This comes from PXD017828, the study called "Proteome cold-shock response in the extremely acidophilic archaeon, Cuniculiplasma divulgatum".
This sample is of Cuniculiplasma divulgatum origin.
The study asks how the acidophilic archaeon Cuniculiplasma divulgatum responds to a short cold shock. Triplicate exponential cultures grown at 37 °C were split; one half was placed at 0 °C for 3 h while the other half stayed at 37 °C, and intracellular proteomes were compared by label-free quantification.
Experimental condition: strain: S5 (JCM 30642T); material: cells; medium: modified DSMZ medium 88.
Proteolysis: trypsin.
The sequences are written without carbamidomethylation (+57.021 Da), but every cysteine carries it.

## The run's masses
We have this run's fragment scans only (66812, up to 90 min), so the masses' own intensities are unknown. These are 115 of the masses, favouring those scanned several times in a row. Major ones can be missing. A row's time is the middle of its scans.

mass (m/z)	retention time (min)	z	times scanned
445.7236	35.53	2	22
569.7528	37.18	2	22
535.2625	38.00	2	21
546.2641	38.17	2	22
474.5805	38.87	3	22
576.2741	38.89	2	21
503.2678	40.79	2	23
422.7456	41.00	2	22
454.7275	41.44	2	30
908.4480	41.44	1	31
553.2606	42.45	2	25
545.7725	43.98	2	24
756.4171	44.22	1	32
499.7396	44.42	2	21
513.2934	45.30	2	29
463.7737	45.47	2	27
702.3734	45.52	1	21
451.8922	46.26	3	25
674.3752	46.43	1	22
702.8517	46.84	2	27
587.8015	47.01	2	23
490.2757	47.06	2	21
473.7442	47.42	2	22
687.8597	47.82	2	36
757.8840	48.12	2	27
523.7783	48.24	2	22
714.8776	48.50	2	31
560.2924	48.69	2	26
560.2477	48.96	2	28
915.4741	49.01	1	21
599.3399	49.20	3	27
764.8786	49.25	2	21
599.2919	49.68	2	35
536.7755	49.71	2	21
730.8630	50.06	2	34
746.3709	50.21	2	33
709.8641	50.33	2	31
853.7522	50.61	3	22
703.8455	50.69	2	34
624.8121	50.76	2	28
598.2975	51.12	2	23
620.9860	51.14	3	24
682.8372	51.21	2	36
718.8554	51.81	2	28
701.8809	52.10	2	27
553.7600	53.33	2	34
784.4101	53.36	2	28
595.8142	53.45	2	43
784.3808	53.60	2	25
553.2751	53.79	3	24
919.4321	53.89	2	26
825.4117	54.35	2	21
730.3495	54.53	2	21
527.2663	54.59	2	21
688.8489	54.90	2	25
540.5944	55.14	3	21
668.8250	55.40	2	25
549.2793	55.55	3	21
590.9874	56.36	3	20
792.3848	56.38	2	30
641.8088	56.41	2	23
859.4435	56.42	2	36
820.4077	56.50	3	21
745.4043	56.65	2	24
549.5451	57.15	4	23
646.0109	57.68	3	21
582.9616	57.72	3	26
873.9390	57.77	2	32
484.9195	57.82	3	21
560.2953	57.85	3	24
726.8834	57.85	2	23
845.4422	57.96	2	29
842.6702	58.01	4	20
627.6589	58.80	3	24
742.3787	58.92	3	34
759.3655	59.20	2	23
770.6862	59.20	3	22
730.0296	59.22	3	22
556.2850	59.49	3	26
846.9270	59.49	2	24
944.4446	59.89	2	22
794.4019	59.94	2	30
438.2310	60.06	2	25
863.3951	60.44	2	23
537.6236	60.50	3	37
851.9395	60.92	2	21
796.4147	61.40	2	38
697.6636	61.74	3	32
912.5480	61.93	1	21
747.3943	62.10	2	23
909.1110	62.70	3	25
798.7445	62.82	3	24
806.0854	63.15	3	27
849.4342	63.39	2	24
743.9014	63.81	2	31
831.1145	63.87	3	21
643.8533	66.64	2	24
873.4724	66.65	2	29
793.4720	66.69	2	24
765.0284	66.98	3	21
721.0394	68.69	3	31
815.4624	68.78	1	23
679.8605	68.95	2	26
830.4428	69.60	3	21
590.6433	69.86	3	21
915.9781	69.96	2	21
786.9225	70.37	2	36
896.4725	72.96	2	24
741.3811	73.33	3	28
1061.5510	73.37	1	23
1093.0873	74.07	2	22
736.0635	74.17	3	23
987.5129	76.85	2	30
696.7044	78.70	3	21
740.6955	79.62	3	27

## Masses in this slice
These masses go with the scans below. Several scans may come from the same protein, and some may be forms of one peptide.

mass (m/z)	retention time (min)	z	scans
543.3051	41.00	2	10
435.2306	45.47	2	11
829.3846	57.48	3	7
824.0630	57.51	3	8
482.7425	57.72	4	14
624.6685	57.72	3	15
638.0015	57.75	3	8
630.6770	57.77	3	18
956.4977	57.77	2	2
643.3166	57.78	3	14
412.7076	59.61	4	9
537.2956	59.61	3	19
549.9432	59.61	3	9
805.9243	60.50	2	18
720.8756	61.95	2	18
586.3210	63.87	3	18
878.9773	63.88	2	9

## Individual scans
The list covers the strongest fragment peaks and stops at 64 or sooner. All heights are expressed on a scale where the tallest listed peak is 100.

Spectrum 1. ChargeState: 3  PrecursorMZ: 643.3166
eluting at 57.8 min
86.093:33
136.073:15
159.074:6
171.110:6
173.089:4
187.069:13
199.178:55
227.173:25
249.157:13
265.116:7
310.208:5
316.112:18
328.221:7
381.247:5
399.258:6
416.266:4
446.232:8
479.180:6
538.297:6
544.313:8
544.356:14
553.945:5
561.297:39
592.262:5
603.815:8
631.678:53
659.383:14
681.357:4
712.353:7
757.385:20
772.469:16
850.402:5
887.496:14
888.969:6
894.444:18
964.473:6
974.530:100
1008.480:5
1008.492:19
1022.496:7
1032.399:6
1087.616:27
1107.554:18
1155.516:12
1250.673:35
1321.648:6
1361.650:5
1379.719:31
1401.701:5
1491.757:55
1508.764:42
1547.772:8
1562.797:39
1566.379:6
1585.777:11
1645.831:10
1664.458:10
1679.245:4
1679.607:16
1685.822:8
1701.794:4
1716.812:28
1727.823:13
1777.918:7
Proposed peptide: LITAIGDVVNHDPVVGDR, carrying a calcium ion in place of two protons (+37.947 Da) at an undetermined site, 0.90
Fragment annotation: a2 (199.178), b2 (227.173), b3-H2O (310.208), b3 (328.221), b4-H2O (381.247), b4 (399.258), y4 (446.232), y11++ (603.815), y7 (757.385), y8 (894.444), prec++ (964.473), y9 (1008.480), y10 (1107.554), y16 (1701.794)

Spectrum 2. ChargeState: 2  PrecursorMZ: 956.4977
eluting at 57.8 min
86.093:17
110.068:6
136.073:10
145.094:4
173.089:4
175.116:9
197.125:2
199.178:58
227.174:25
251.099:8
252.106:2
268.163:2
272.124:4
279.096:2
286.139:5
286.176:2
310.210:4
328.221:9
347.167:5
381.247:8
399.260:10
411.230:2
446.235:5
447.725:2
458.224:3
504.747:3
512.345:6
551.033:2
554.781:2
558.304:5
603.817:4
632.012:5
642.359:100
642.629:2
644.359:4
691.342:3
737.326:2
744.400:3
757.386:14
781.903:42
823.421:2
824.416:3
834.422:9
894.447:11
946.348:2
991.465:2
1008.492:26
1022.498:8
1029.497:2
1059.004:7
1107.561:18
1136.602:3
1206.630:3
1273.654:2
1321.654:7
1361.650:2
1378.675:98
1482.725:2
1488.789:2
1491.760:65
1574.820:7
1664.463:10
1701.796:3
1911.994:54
Relative to scan 1, the neutral mass is about 15.95 Da lighter. The peaks in common include scan 1's b3, b4, y4, y7, y8, y9, y10 and y11++.
Proposed peptide: LITAIGDVVNHDPVVGDR, carrying a sodium ion in place of a proton (+21.982 Da) at an undetermined site, 0.90
Fragment annotation: y1 (175.116), a2 (199.178), b2 (227.174), internal-VGD (272.124), internal-ITA (286.176), b3-H2O (310.210), b3 (328.221), y3 (347.167), b4-H2O (381.247), b4 (399.260), y4 (446.235), y9++ (504.747), b5 (512.345), y11++ (603.817), y6 (642.359), y7 (757.386), y16-H2O++ (834.422), y8 (894.447), y9-NH3 (991.465), y9 (1008.492), y10 (1107.561), y11 (1206.630), prec (1911.994)

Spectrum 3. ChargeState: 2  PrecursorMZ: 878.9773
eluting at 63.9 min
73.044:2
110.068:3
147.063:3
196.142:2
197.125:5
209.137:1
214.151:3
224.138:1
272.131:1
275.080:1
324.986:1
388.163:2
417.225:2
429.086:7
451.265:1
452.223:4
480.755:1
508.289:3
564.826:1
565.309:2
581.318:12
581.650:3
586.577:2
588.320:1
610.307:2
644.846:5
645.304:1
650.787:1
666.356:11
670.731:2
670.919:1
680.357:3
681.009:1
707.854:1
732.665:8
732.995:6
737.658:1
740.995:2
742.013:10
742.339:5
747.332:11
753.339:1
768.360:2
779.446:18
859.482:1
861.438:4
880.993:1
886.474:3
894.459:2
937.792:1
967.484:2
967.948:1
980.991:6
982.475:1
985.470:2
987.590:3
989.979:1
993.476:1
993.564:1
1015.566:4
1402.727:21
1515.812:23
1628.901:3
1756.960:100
Proposed peptide: QLLNCLHVITLYNR, 0.99
Fragment annotation: a2 (214.151), b2-H2O (224.138), y2-NH3 (272.131), internal-LNC (388.163), b4-H2O (451.265), y3 (452.223), b8-H2O++ (480.755), y8++ (508.289), y9++ (564.826), y4 (565.309), b10-NH3++ (588.320), y10++ (644.846), y5 (666.356), y6 (779.446), b7-H2O (861.438), y8 (1015.566), y11 (1402.727), y12 (1515.812), y13 (1628.901), prec (1756.960)

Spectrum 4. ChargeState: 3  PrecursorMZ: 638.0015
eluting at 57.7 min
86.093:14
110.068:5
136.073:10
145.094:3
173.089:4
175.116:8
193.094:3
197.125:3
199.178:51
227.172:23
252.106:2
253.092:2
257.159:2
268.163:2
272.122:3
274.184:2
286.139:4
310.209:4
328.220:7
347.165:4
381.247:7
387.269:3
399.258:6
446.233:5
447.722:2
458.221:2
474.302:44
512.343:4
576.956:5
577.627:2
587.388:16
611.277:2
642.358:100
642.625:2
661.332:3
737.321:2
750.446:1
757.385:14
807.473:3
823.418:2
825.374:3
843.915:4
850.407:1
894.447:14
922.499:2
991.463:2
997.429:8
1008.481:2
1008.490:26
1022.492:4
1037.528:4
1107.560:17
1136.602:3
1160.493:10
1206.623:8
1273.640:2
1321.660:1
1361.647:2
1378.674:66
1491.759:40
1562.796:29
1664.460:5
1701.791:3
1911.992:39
The same neutral mass and time as scan 2, whose y3, y4, y6, y7, y8, y9, y10 and y11 are here too. So this is probably the same peptide, although on its own this scan gives no match.
Proposed peptide: no peptide assigned

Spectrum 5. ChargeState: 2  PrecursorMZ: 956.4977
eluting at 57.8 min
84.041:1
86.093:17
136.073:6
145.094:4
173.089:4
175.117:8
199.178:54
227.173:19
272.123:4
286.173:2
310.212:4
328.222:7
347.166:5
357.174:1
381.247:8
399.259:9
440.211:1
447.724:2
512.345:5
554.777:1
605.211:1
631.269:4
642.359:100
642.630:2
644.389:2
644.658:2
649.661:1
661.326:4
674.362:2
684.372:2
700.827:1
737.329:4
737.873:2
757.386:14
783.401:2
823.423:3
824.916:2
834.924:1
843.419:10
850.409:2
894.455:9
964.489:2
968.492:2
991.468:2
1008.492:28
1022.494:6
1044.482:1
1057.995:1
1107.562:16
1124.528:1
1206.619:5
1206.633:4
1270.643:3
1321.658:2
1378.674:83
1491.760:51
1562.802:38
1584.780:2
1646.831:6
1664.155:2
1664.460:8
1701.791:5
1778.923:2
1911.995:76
The same neutral mass and time as scan 2, whose b5, y3, y6, y7, y8, y9, y10 and y11 are here too. So this is probably the same peptide, although on its own this scan gives no match.
Proposed peptide: not identified

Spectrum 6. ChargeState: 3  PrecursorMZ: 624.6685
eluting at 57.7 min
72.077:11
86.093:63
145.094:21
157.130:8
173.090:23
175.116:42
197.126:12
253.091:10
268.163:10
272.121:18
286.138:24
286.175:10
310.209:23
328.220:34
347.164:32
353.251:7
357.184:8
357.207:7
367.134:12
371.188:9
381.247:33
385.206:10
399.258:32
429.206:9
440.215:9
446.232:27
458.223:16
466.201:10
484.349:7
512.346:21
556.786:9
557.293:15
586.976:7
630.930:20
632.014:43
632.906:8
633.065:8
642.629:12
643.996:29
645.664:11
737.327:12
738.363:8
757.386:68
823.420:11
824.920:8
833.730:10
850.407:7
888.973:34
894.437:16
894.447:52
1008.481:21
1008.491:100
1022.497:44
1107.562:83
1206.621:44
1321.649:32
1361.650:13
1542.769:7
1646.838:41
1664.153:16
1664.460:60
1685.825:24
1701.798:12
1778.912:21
Proposed peptide: no confident match

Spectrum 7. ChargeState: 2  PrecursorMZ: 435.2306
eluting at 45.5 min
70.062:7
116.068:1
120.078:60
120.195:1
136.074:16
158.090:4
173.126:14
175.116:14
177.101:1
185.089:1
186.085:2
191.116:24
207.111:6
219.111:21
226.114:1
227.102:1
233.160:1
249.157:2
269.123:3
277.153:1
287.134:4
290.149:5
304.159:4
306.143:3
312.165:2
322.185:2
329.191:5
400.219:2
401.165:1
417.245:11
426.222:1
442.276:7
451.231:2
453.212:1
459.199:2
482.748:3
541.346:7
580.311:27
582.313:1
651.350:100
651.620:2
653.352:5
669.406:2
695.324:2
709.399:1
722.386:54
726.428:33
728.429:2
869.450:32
Proposed peptide: FAAYLER, 0.99
Fragment annotation: Imm-F (120.078), Imm-Y (136.074), y1-NH3 (158.090), y1 (175.116), a2 (191.116), b2 (219.111), internal-YL-CO (249.157), internal-YL (277.153), y2-NH3 (287.134), b3 (290.149), y2 (304.159), internal-AAY (306.143), y3-NH3 (400.219), y3 (417.245), prec-H2O++ (426.222), b4 (453.212), y4 (580.311), y5 (651.350), y6 (722.386), prec (869.450)

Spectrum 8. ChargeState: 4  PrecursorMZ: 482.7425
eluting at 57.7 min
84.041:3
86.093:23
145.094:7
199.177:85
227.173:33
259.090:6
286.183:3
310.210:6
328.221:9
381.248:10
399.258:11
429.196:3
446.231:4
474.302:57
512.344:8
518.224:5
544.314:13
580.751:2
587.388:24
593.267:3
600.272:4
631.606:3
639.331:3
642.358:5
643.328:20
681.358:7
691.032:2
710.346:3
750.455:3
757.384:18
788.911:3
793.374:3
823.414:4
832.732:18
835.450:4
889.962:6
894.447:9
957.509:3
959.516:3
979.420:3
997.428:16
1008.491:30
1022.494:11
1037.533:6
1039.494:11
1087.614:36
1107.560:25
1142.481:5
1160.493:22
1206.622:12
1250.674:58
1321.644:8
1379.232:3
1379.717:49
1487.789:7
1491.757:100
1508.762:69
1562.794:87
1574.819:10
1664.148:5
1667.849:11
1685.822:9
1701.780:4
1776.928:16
The same neutral mass as scan 1, at another charge and at about the same time. Recurring here: scan 1's b3, b4, y4, y7, y8, y9, y10 and y16.
Proposed peptide: LITAIGDVVNHDPVVGDR and a calcium ion in place of two protons (+37.947 Da), position not fixed by the fragments, 0.90
Fragment annotation: a2 (199.177), b2 (227.173), b3-H2O (310.210), b3 (328.221), b4-H2O (381.248), b4 (399.258), y4 (446.231), b5 (512.344), y6 (642.358), y7 (757.384), y8 (894.447), y9 (1008.491), y10 (1107.560), y11 (1206.622), y16 (1701.780)

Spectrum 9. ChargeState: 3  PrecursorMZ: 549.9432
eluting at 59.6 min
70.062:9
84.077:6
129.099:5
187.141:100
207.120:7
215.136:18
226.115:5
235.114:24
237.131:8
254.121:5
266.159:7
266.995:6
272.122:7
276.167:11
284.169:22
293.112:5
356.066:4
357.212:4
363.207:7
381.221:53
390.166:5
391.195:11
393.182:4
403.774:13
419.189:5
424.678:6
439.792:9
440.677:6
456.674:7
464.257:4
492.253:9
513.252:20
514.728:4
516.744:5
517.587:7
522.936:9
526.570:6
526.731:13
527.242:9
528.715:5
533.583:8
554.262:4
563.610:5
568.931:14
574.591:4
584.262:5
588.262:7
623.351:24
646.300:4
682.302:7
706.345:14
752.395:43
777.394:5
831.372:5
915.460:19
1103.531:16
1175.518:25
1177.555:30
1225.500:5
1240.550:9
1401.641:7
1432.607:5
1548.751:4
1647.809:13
Proposed peptide: no confident match

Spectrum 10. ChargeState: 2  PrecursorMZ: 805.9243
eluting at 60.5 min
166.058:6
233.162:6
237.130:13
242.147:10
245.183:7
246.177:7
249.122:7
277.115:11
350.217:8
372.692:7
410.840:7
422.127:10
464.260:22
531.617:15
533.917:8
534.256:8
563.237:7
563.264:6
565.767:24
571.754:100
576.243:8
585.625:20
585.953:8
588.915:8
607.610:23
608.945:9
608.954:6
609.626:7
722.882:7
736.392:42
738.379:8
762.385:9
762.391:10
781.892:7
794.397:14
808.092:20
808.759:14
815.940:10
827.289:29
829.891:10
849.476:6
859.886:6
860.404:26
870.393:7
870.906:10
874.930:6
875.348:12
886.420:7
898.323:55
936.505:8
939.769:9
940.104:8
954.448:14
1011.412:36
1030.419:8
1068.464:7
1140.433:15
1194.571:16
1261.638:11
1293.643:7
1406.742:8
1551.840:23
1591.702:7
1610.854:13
Proposed peptide: VHINPNSLFDVQ[+0.9840]VK, 0.70
Fragment annotation: b2 (237.130), y2 (246.177), b3 (350.217), b7-H2O++ (372.692), b4 (464.260), y6 (736.392), b7 (762.391), y7 (849.476), y8 (936.505), y11 (1261.638), prec (1610.854)

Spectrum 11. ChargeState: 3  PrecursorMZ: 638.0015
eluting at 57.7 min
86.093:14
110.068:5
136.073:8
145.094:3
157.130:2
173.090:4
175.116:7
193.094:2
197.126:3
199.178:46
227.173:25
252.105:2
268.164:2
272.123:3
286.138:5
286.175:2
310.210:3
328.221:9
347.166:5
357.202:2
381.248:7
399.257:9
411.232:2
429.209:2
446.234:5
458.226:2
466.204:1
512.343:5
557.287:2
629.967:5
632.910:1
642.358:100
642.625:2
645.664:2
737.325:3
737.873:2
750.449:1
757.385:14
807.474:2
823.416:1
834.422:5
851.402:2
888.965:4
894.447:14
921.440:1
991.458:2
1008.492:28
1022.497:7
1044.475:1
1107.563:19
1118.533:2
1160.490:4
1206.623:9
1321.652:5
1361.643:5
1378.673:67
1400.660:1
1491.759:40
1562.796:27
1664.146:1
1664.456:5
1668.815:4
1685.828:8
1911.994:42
The same neutral mass as scan 2, in a different charge state and at about the same time. Shared peaks include that scan's y3, y4, y6, y7, y8, y9, y10 and y11.
Proposed peptide: LITAIGDVVNHDPVVGDR plus a sodium ion in place of a proton (+21.982 Da), site not determined, 0.90
Fragment annotation: y1 (175.116), a2 (199.178), b2 (227.173), internal-ITA-H2O (268.164), internal-VGD (272.123), internal-ITA (286.175), b3-H2O (310.210), b3 (328.221), y3 (347.166), b4-H2O (381.248), b4 (399.257), y4-NH3 (429.209), y4 (446.234), internal-VNHD (466.204), b5 (512.343), y6 (642.358), y7 (757.385), y16-H2O++ (834.422), y8 (894.447), y9-NH3 (991.458), y9 (1008.492), y10 (1107.563), y11 (1206.623), y13 (1400.660), y16-NH3 (1668.815), y16 (1685.828), prec (1911.994)

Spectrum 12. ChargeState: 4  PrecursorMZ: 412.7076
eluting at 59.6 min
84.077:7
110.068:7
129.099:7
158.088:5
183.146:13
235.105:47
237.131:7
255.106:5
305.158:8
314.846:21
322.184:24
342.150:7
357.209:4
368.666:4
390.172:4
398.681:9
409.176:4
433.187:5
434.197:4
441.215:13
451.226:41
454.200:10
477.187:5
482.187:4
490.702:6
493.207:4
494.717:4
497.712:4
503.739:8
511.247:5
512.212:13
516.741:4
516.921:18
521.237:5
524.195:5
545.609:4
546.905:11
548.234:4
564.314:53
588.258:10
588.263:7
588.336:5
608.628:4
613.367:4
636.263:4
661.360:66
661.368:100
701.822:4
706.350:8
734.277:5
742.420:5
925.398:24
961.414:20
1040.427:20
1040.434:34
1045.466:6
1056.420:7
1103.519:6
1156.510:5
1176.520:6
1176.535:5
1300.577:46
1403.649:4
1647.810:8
Proposed peptide: no peptide assigned

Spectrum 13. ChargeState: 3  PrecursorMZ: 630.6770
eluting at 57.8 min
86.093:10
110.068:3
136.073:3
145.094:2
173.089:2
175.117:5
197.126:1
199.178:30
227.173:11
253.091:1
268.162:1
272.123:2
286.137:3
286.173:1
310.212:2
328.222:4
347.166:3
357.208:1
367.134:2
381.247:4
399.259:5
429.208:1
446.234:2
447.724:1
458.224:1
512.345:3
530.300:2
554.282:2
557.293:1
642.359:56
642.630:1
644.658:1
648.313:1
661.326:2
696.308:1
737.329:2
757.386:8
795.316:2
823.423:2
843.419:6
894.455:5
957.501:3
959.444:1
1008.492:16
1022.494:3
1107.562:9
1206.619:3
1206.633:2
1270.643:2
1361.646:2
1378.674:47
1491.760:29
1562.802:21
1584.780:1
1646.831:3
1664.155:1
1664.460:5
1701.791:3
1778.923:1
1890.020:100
Relative to scan 2, this peptide measures about 21.97 Da lighter. Recurring here: that scan's y3, y4, y6, y7, y8, y9, y10 and y11.
Proposed peptide: LITAIGDVVNHDPVVGDR, 0.99
Fragment annotation: y1 (175.117), a2 (199.178), b2 (227.173), internal-HD (253.091), internal-GDV (272.123), b3-H2O (310.212), b3 (328.222), y3 (347.166), b4-H2O (381.247), b4 (399.259), y4-NH3 (429.208), y4 (446.234), y8++ (447.724), b5 (512.345), y10++ (554.282), y6 (642.359), y12++ (661.326), y7 (757.386), y16-H2O++ (823.423), y8 (894.455), y9 (1008.492), y10 (1107.562), y11 (1206.619), y13-NH3 (1361.646), y13 (1378.674), y14 (1491.760), y15 (1562.802), y16-NH3 (1646.831), prec (1890.020)

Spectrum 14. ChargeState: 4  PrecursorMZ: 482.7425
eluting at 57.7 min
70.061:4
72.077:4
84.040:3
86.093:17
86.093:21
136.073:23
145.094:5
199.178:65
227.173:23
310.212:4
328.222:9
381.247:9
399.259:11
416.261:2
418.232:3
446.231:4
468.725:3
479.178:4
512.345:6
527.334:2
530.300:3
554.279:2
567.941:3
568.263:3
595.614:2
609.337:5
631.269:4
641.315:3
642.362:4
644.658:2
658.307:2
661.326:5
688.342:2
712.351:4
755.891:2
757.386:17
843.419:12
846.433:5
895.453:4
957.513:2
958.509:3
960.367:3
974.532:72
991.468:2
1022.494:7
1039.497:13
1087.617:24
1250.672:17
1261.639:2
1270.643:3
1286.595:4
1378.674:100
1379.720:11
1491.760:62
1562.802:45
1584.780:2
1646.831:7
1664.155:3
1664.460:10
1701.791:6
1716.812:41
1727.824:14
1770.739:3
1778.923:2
Proposed peptide: LITAIGDVVNHDPVVGDR with a calcium ion in place of two protons (+37.947 Da) (unlocalised), 0.40
Fragment annotation: a2 (199.178), b2 (227.173), b3-H2O (310.212), b3 (328.222), b4-H2O (381.247), b4 (399.259), y4 (446.231), b5 (512.345), y10++ (554.279), y16+++ (567.941), y6 (642.362), y7 (757.386), y9-NH3 (991.468), b12 (1286.595), y16 (1701.791)

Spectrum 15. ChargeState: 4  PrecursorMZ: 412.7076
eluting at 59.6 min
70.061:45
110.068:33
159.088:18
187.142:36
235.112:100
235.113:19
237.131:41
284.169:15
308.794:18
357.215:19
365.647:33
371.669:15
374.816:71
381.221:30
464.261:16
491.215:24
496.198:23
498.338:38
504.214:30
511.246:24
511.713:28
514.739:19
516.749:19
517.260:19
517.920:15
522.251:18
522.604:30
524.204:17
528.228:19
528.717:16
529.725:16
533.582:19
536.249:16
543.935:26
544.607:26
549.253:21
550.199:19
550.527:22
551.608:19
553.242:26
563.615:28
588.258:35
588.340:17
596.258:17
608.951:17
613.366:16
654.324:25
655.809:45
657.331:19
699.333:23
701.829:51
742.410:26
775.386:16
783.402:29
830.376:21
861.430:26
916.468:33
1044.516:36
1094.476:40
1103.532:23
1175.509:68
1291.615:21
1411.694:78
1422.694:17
Proposed peptide: no confident match

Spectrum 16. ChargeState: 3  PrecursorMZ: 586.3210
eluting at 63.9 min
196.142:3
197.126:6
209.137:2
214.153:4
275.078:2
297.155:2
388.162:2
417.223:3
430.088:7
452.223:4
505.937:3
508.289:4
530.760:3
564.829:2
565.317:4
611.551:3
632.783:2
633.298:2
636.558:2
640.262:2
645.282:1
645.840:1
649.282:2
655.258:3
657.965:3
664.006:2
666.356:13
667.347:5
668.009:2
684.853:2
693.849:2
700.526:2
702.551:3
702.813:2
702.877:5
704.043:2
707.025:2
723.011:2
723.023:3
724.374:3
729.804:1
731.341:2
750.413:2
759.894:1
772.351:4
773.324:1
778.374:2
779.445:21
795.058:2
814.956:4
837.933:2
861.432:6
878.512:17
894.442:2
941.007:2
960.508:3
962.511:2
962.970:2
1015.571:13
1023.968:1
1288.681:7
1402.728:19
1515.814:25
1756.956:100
Same neutral mass as scan 3, at another charge and at about the same time. The peaks in common include that scan's y4, y5, y6, y8, y8++, y9++, y11 and y12.
Proposed peptide: QLLNCLHVITLYNR, 0.99
Fragment annotation: a2 (214.153), y3 (452.223), y8++ (508.289), y9++ (564.829), y4 (565.317), y5 (666.356), b6-H2O (724.374), y6 (779.445), y13++ (814.956), b7-H2O (861.432), y7 (878.512), b8-H2O (960.508), y8 (1015.571), y10 (1288.681), y11 (1402.728), y12 (1515.814), prec (1756.956)

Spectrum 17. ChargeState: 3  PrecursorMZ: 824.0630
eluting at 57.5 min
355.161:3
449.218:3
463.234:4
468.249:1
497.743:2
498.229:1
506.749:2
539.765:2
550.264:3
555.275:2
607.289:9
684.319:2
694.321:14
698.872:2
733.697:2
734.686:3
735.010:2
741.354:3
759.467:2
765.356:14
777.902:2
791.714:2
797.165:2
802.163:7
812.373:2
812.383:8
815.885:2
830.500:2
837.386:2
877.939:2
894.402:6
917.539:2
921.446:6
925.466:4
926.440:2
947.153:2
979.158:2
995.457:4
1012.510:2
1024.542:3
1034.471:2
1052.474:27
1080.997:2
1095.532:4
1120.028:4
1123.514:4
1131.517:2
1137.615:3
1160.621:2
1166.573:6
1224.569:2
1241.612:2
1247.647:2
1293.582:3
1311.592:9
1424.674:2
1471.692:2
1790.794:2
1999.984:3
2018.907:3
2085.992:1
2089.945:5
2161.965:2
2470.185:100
Proposed peptide: VIPAADLSEQISTAGTEASGTGNMK plus a sodium ion in place of a proton (+21.982 Da), site not determined, 0.90
Fragment annotation: internal-PAAD (355.161), y4 (449.218), internal-PAADL (468.249), y10++ (498.229), y5 (550.264), y6 (607.289), y7 (694.321), y8 (765.356), y9 (894.402), y10 (995.457), y11-H2O (1034.471), y11 (1052.474), y22++ (1080.997), y12 (1123.514), y13 (1224.569), y14-H2O (1293.582), y14 (1311.592), y15 (1424.674), y18 (1790.794), y20 (2018.907), y21 (2089.945), prec (2470.185)

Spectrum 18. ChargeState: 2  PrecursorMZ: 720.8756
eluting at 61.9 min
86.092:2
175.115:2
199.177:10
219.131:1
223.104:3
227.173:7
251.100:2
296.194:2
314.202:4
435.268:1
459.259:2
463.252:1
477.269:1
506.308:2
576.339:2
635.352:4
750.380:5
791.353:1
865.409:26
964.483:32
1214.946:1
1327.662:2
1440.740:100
Proposed peptide: LLSYVDDEAFIR, 0.99
Fragment annotation: y1 (175.115), a2 (199.177), b2 (227.173), b3-H2O (296.194), b3 (314.202), y3 (435.268), b4-H2O (459.259), internal-LSYV (463.252), b4 (477.269), y4 (506.308), b5 (576.339), y5 (635.352), y6 (750.380), y7 (865.409), y8 (964.483), y11 (1327.662), prec (1440.740)

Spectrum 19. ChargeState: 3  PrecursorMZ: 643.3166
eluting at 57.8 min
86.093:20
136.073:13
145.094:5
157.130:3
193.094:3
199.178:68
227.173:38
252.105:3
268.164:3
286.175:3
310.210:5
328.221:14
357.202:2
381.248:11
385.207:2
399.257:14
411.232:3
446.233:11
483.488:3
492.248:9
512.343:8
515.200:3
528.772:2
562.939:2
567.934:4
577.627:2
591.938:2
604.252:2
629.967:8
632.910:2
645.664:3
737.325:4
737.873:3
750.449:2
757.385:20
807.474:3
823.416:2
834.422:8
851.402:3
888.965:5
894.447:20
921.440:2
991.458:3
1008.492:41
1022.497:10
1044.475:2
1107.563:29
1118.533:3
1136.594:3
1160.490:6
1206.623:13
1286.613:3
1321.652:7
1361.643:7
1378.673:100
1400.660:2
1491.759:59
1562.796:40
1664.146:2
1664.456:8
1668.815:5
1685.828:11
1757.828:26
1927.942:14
Same precursor as scan 1 and at about the same time. The peaks in common include that scan's b2, b3, b4, y4, y7, y8, y9 and y10.
Proposed peptide: LITAIGDVVNHDPVVGDR and a calcium ion in place of two protons (+37.947 Da), position not fixed by the fragments, 0.90
Fragment annotation: a2 (199.178), b2 (227.173), internal-ITA-H2O (268.164), internal-ITA (286.175), b3-H2O (310.210), b3 (328.221), b4-H2O (381.248), b4 (399.257), y4 (446.233), b5 (512.343), y16+++ (567.934), y7 (757.385), y16++ (851.402), y8 (894.447), y9-NH3 (991.458), y9 (1008.492), y10 (1107.563), y11 (1206.623), b12 (1286.613)

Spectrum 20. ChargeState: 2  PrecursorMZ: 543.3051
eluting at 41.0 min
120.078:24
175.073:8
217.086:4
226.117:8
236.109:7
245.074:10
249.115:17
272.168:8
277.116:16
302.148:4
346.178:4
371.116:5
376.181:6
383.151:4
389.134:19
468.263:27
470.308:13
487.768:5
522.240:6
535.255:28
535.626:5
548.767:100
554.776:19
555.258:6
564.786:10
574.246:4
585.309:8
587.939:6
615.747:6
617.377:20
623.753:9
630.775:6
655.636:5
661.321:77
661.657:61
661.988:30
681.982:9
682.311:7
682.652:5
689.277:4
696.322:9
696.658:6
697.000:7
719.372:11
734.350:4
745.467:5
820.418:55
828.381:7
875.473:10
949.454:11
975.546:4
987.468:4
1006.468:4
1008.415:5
Proposed peptide: EPNKFVVPR, 0.90
Fragment annotation: Imm-F (120.078), b4-H2O++ (226.117), y2 (272.168), y4 (470.308), y5 (617.377), y6 (745.467)

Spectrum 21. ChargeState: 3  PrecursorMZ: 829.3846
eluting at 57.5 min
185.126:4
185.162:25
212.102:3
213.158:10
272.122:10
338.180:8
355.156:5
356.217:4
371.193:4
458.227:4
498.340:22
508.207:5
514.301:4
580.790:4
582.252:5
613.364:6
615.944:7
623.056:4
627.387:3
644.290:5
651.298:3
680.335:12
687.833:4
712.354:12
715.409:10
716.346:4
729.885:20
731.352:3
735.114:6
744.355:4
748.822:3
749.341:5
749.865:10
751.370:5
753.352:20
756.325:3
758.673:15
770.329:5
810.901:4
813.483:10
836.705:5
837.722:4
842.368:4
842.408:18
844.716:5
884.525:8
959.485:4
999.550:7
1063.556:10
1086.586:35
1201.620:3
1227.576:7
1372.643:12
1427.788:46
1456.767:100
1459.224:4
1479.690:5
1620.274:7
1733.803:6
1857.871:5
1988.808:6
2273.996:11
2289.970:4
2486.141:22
Proposed peptide: no confident match

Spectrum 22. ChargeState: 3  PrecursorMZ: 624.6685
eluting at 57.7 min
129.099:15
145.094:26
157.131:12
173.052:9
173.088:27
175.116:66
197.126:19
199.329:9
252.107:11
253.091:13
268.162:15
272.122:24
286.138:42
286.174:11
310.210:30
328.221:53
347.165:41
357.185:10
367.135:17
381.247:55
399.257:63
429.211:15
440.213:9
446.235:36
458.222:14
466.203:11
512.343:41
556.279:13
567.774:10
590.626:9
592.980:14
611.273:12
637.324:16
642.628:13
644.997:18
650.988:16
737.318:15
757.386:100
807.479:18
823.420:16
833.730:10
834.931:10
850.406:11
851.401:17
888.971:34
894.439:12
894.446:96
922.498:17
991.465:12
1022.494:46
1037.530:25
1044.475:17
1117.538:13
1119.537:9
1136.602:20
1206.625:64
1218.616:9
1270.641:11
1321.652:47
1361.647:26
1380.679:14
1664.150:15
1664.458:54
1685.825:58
Proposed peptide: none found

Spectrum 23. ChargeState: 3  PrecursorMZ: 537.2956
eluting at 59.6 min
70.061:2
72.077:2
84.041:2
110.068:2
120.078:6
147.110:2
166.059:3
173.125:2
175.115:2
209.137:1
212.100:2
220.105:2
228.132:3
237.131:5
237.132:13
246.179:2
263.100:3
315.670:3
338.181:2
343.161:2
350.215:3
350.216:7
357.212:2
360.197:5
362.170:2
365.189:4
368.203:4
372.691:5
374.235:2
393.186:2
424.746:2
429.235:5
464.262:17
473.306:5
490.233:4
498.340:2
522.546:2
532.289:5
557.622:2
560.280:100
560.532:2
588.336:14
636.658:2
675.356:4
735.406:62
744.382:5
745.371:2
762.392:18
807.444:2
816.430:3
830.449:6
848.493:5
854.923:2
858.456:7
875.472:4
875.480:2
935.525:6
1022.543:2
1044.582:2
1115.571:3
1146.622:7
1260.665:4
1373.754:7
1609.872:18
Proposed peptide: VHINPNSLFDVQVK, 0.99
Fragment annotation: a2 (209.137), b2 (237.132), y2 (246.179), internal-FD (263.100), b6++ (338.181), internal-DVQ (343.161), b3 (350.216), y3-NH3 (357.212), internal-FDV (362.170), y6++ (368.203), b7-H2O++ (372.691), y3 (374.235), y7++ (424.746), b8-H2O++ (429.235), b4 (464.262), y4 (473.306), internal-FDVQ (490.233), b10-H2O++ (560.280), y5 (588.336), b6 (675.356), y6 (735.406), b7-H2O (744.382), b7-NH3 (745.371), b7 (762.392), y7 (848.493), b8-NH3 (858.456), b8 (875.472), y8 (935.525), b9 (1022.543), y10 (1146.622), y11 (1260.665), y12 (1373.754), prec (1609.872)

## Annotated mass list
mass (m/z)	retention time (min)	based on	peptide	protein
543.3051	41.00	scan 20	EPNKFVVPR	PYGM of Oryctolagus cuniculus, a contaminant
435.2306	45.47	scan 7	FAAYLER	PYGM of Oryctolagus cuniculus, a contaminant
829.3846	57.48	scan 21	unlabelled	-
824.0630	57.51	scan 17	VIPAADLSEQISTAGTEASGTGNMK with a sodium ion in place of a proton (+21.982 Da); the site is not settled	PYGM of Oryctolagus cuniculus, a contaminant
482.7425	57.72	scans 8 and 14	LITAIGDVVNHDPVVGDR and a calcium ion in place of two protons (+37.947 Da), position not fixed by the fragments	PYGM of Oryctolagus cuniculus, a contaminant
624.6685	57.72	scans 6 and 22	unlabelled	-
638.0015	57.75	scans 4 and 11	LITAIGDVVNHDPVVGDR and a sodium ion in place of a proton (+21.982 Da), position not fixed by the fragments	PYGM of Oryctolagus cuniculus, a contaminant
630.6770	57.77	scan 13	LITAIGDVVNHDPVVGDR	PYGM of Oryctolagus cuniculus, a contaminant
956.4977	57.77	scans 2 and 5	LITAIGDVVNHDPVVGDR + a sodium ion in place of a proton (+21.982 Da) (site open)	PYGM of Oryctolagus cuniculus, a contaminant
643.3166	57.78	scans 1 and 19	LITAIGDVVNHDPVVGDR with a calcium ion in place of two protons (+37.947 Da); the site is not settled	PYGM of Oryctolagus cuniculus, a contaminant
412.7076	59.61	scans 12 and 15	unlabelled	-
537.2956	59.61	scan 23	VHINPNSLFDVQVK	PYGM of Oryctolagus cuniculus, a contaminant
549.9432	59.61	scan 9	unlabelled	-
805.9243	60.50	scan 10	VHINPNSLFDVQ[+0.9840]VK (uncertain)	PYGM of Oryctolagus cuniculus, a contaminant, if the peptide is right
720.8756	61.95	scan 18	LLSYVDDEAFIR	PYGM of Oryctolagus cuniculus, a contaminant
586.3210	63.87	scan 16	QLLNCLHVITLYNR	PYGM of Oryctolagus cuniculus, a contaminant
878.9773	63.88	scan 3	QLLNCLHVITLYNR	PYGM of Oryctolagus cuniculus, a contaminant

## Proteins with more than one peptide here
- Scans 1, 2, 3, 7, 8, 11, 13, 16, 17, 18, 19, 20 and 23: 7 peptides of Glycogen phosphorylase, muscle form (PYGM, P00489, Oryctolagus cuniculus), a common contaminant. These scans cover residues 522-533, 546-552, 556-569, 577-590, 594-602, 623-640 and 657-681 of its 843 residues. Scans 10 and 14 may belong here too.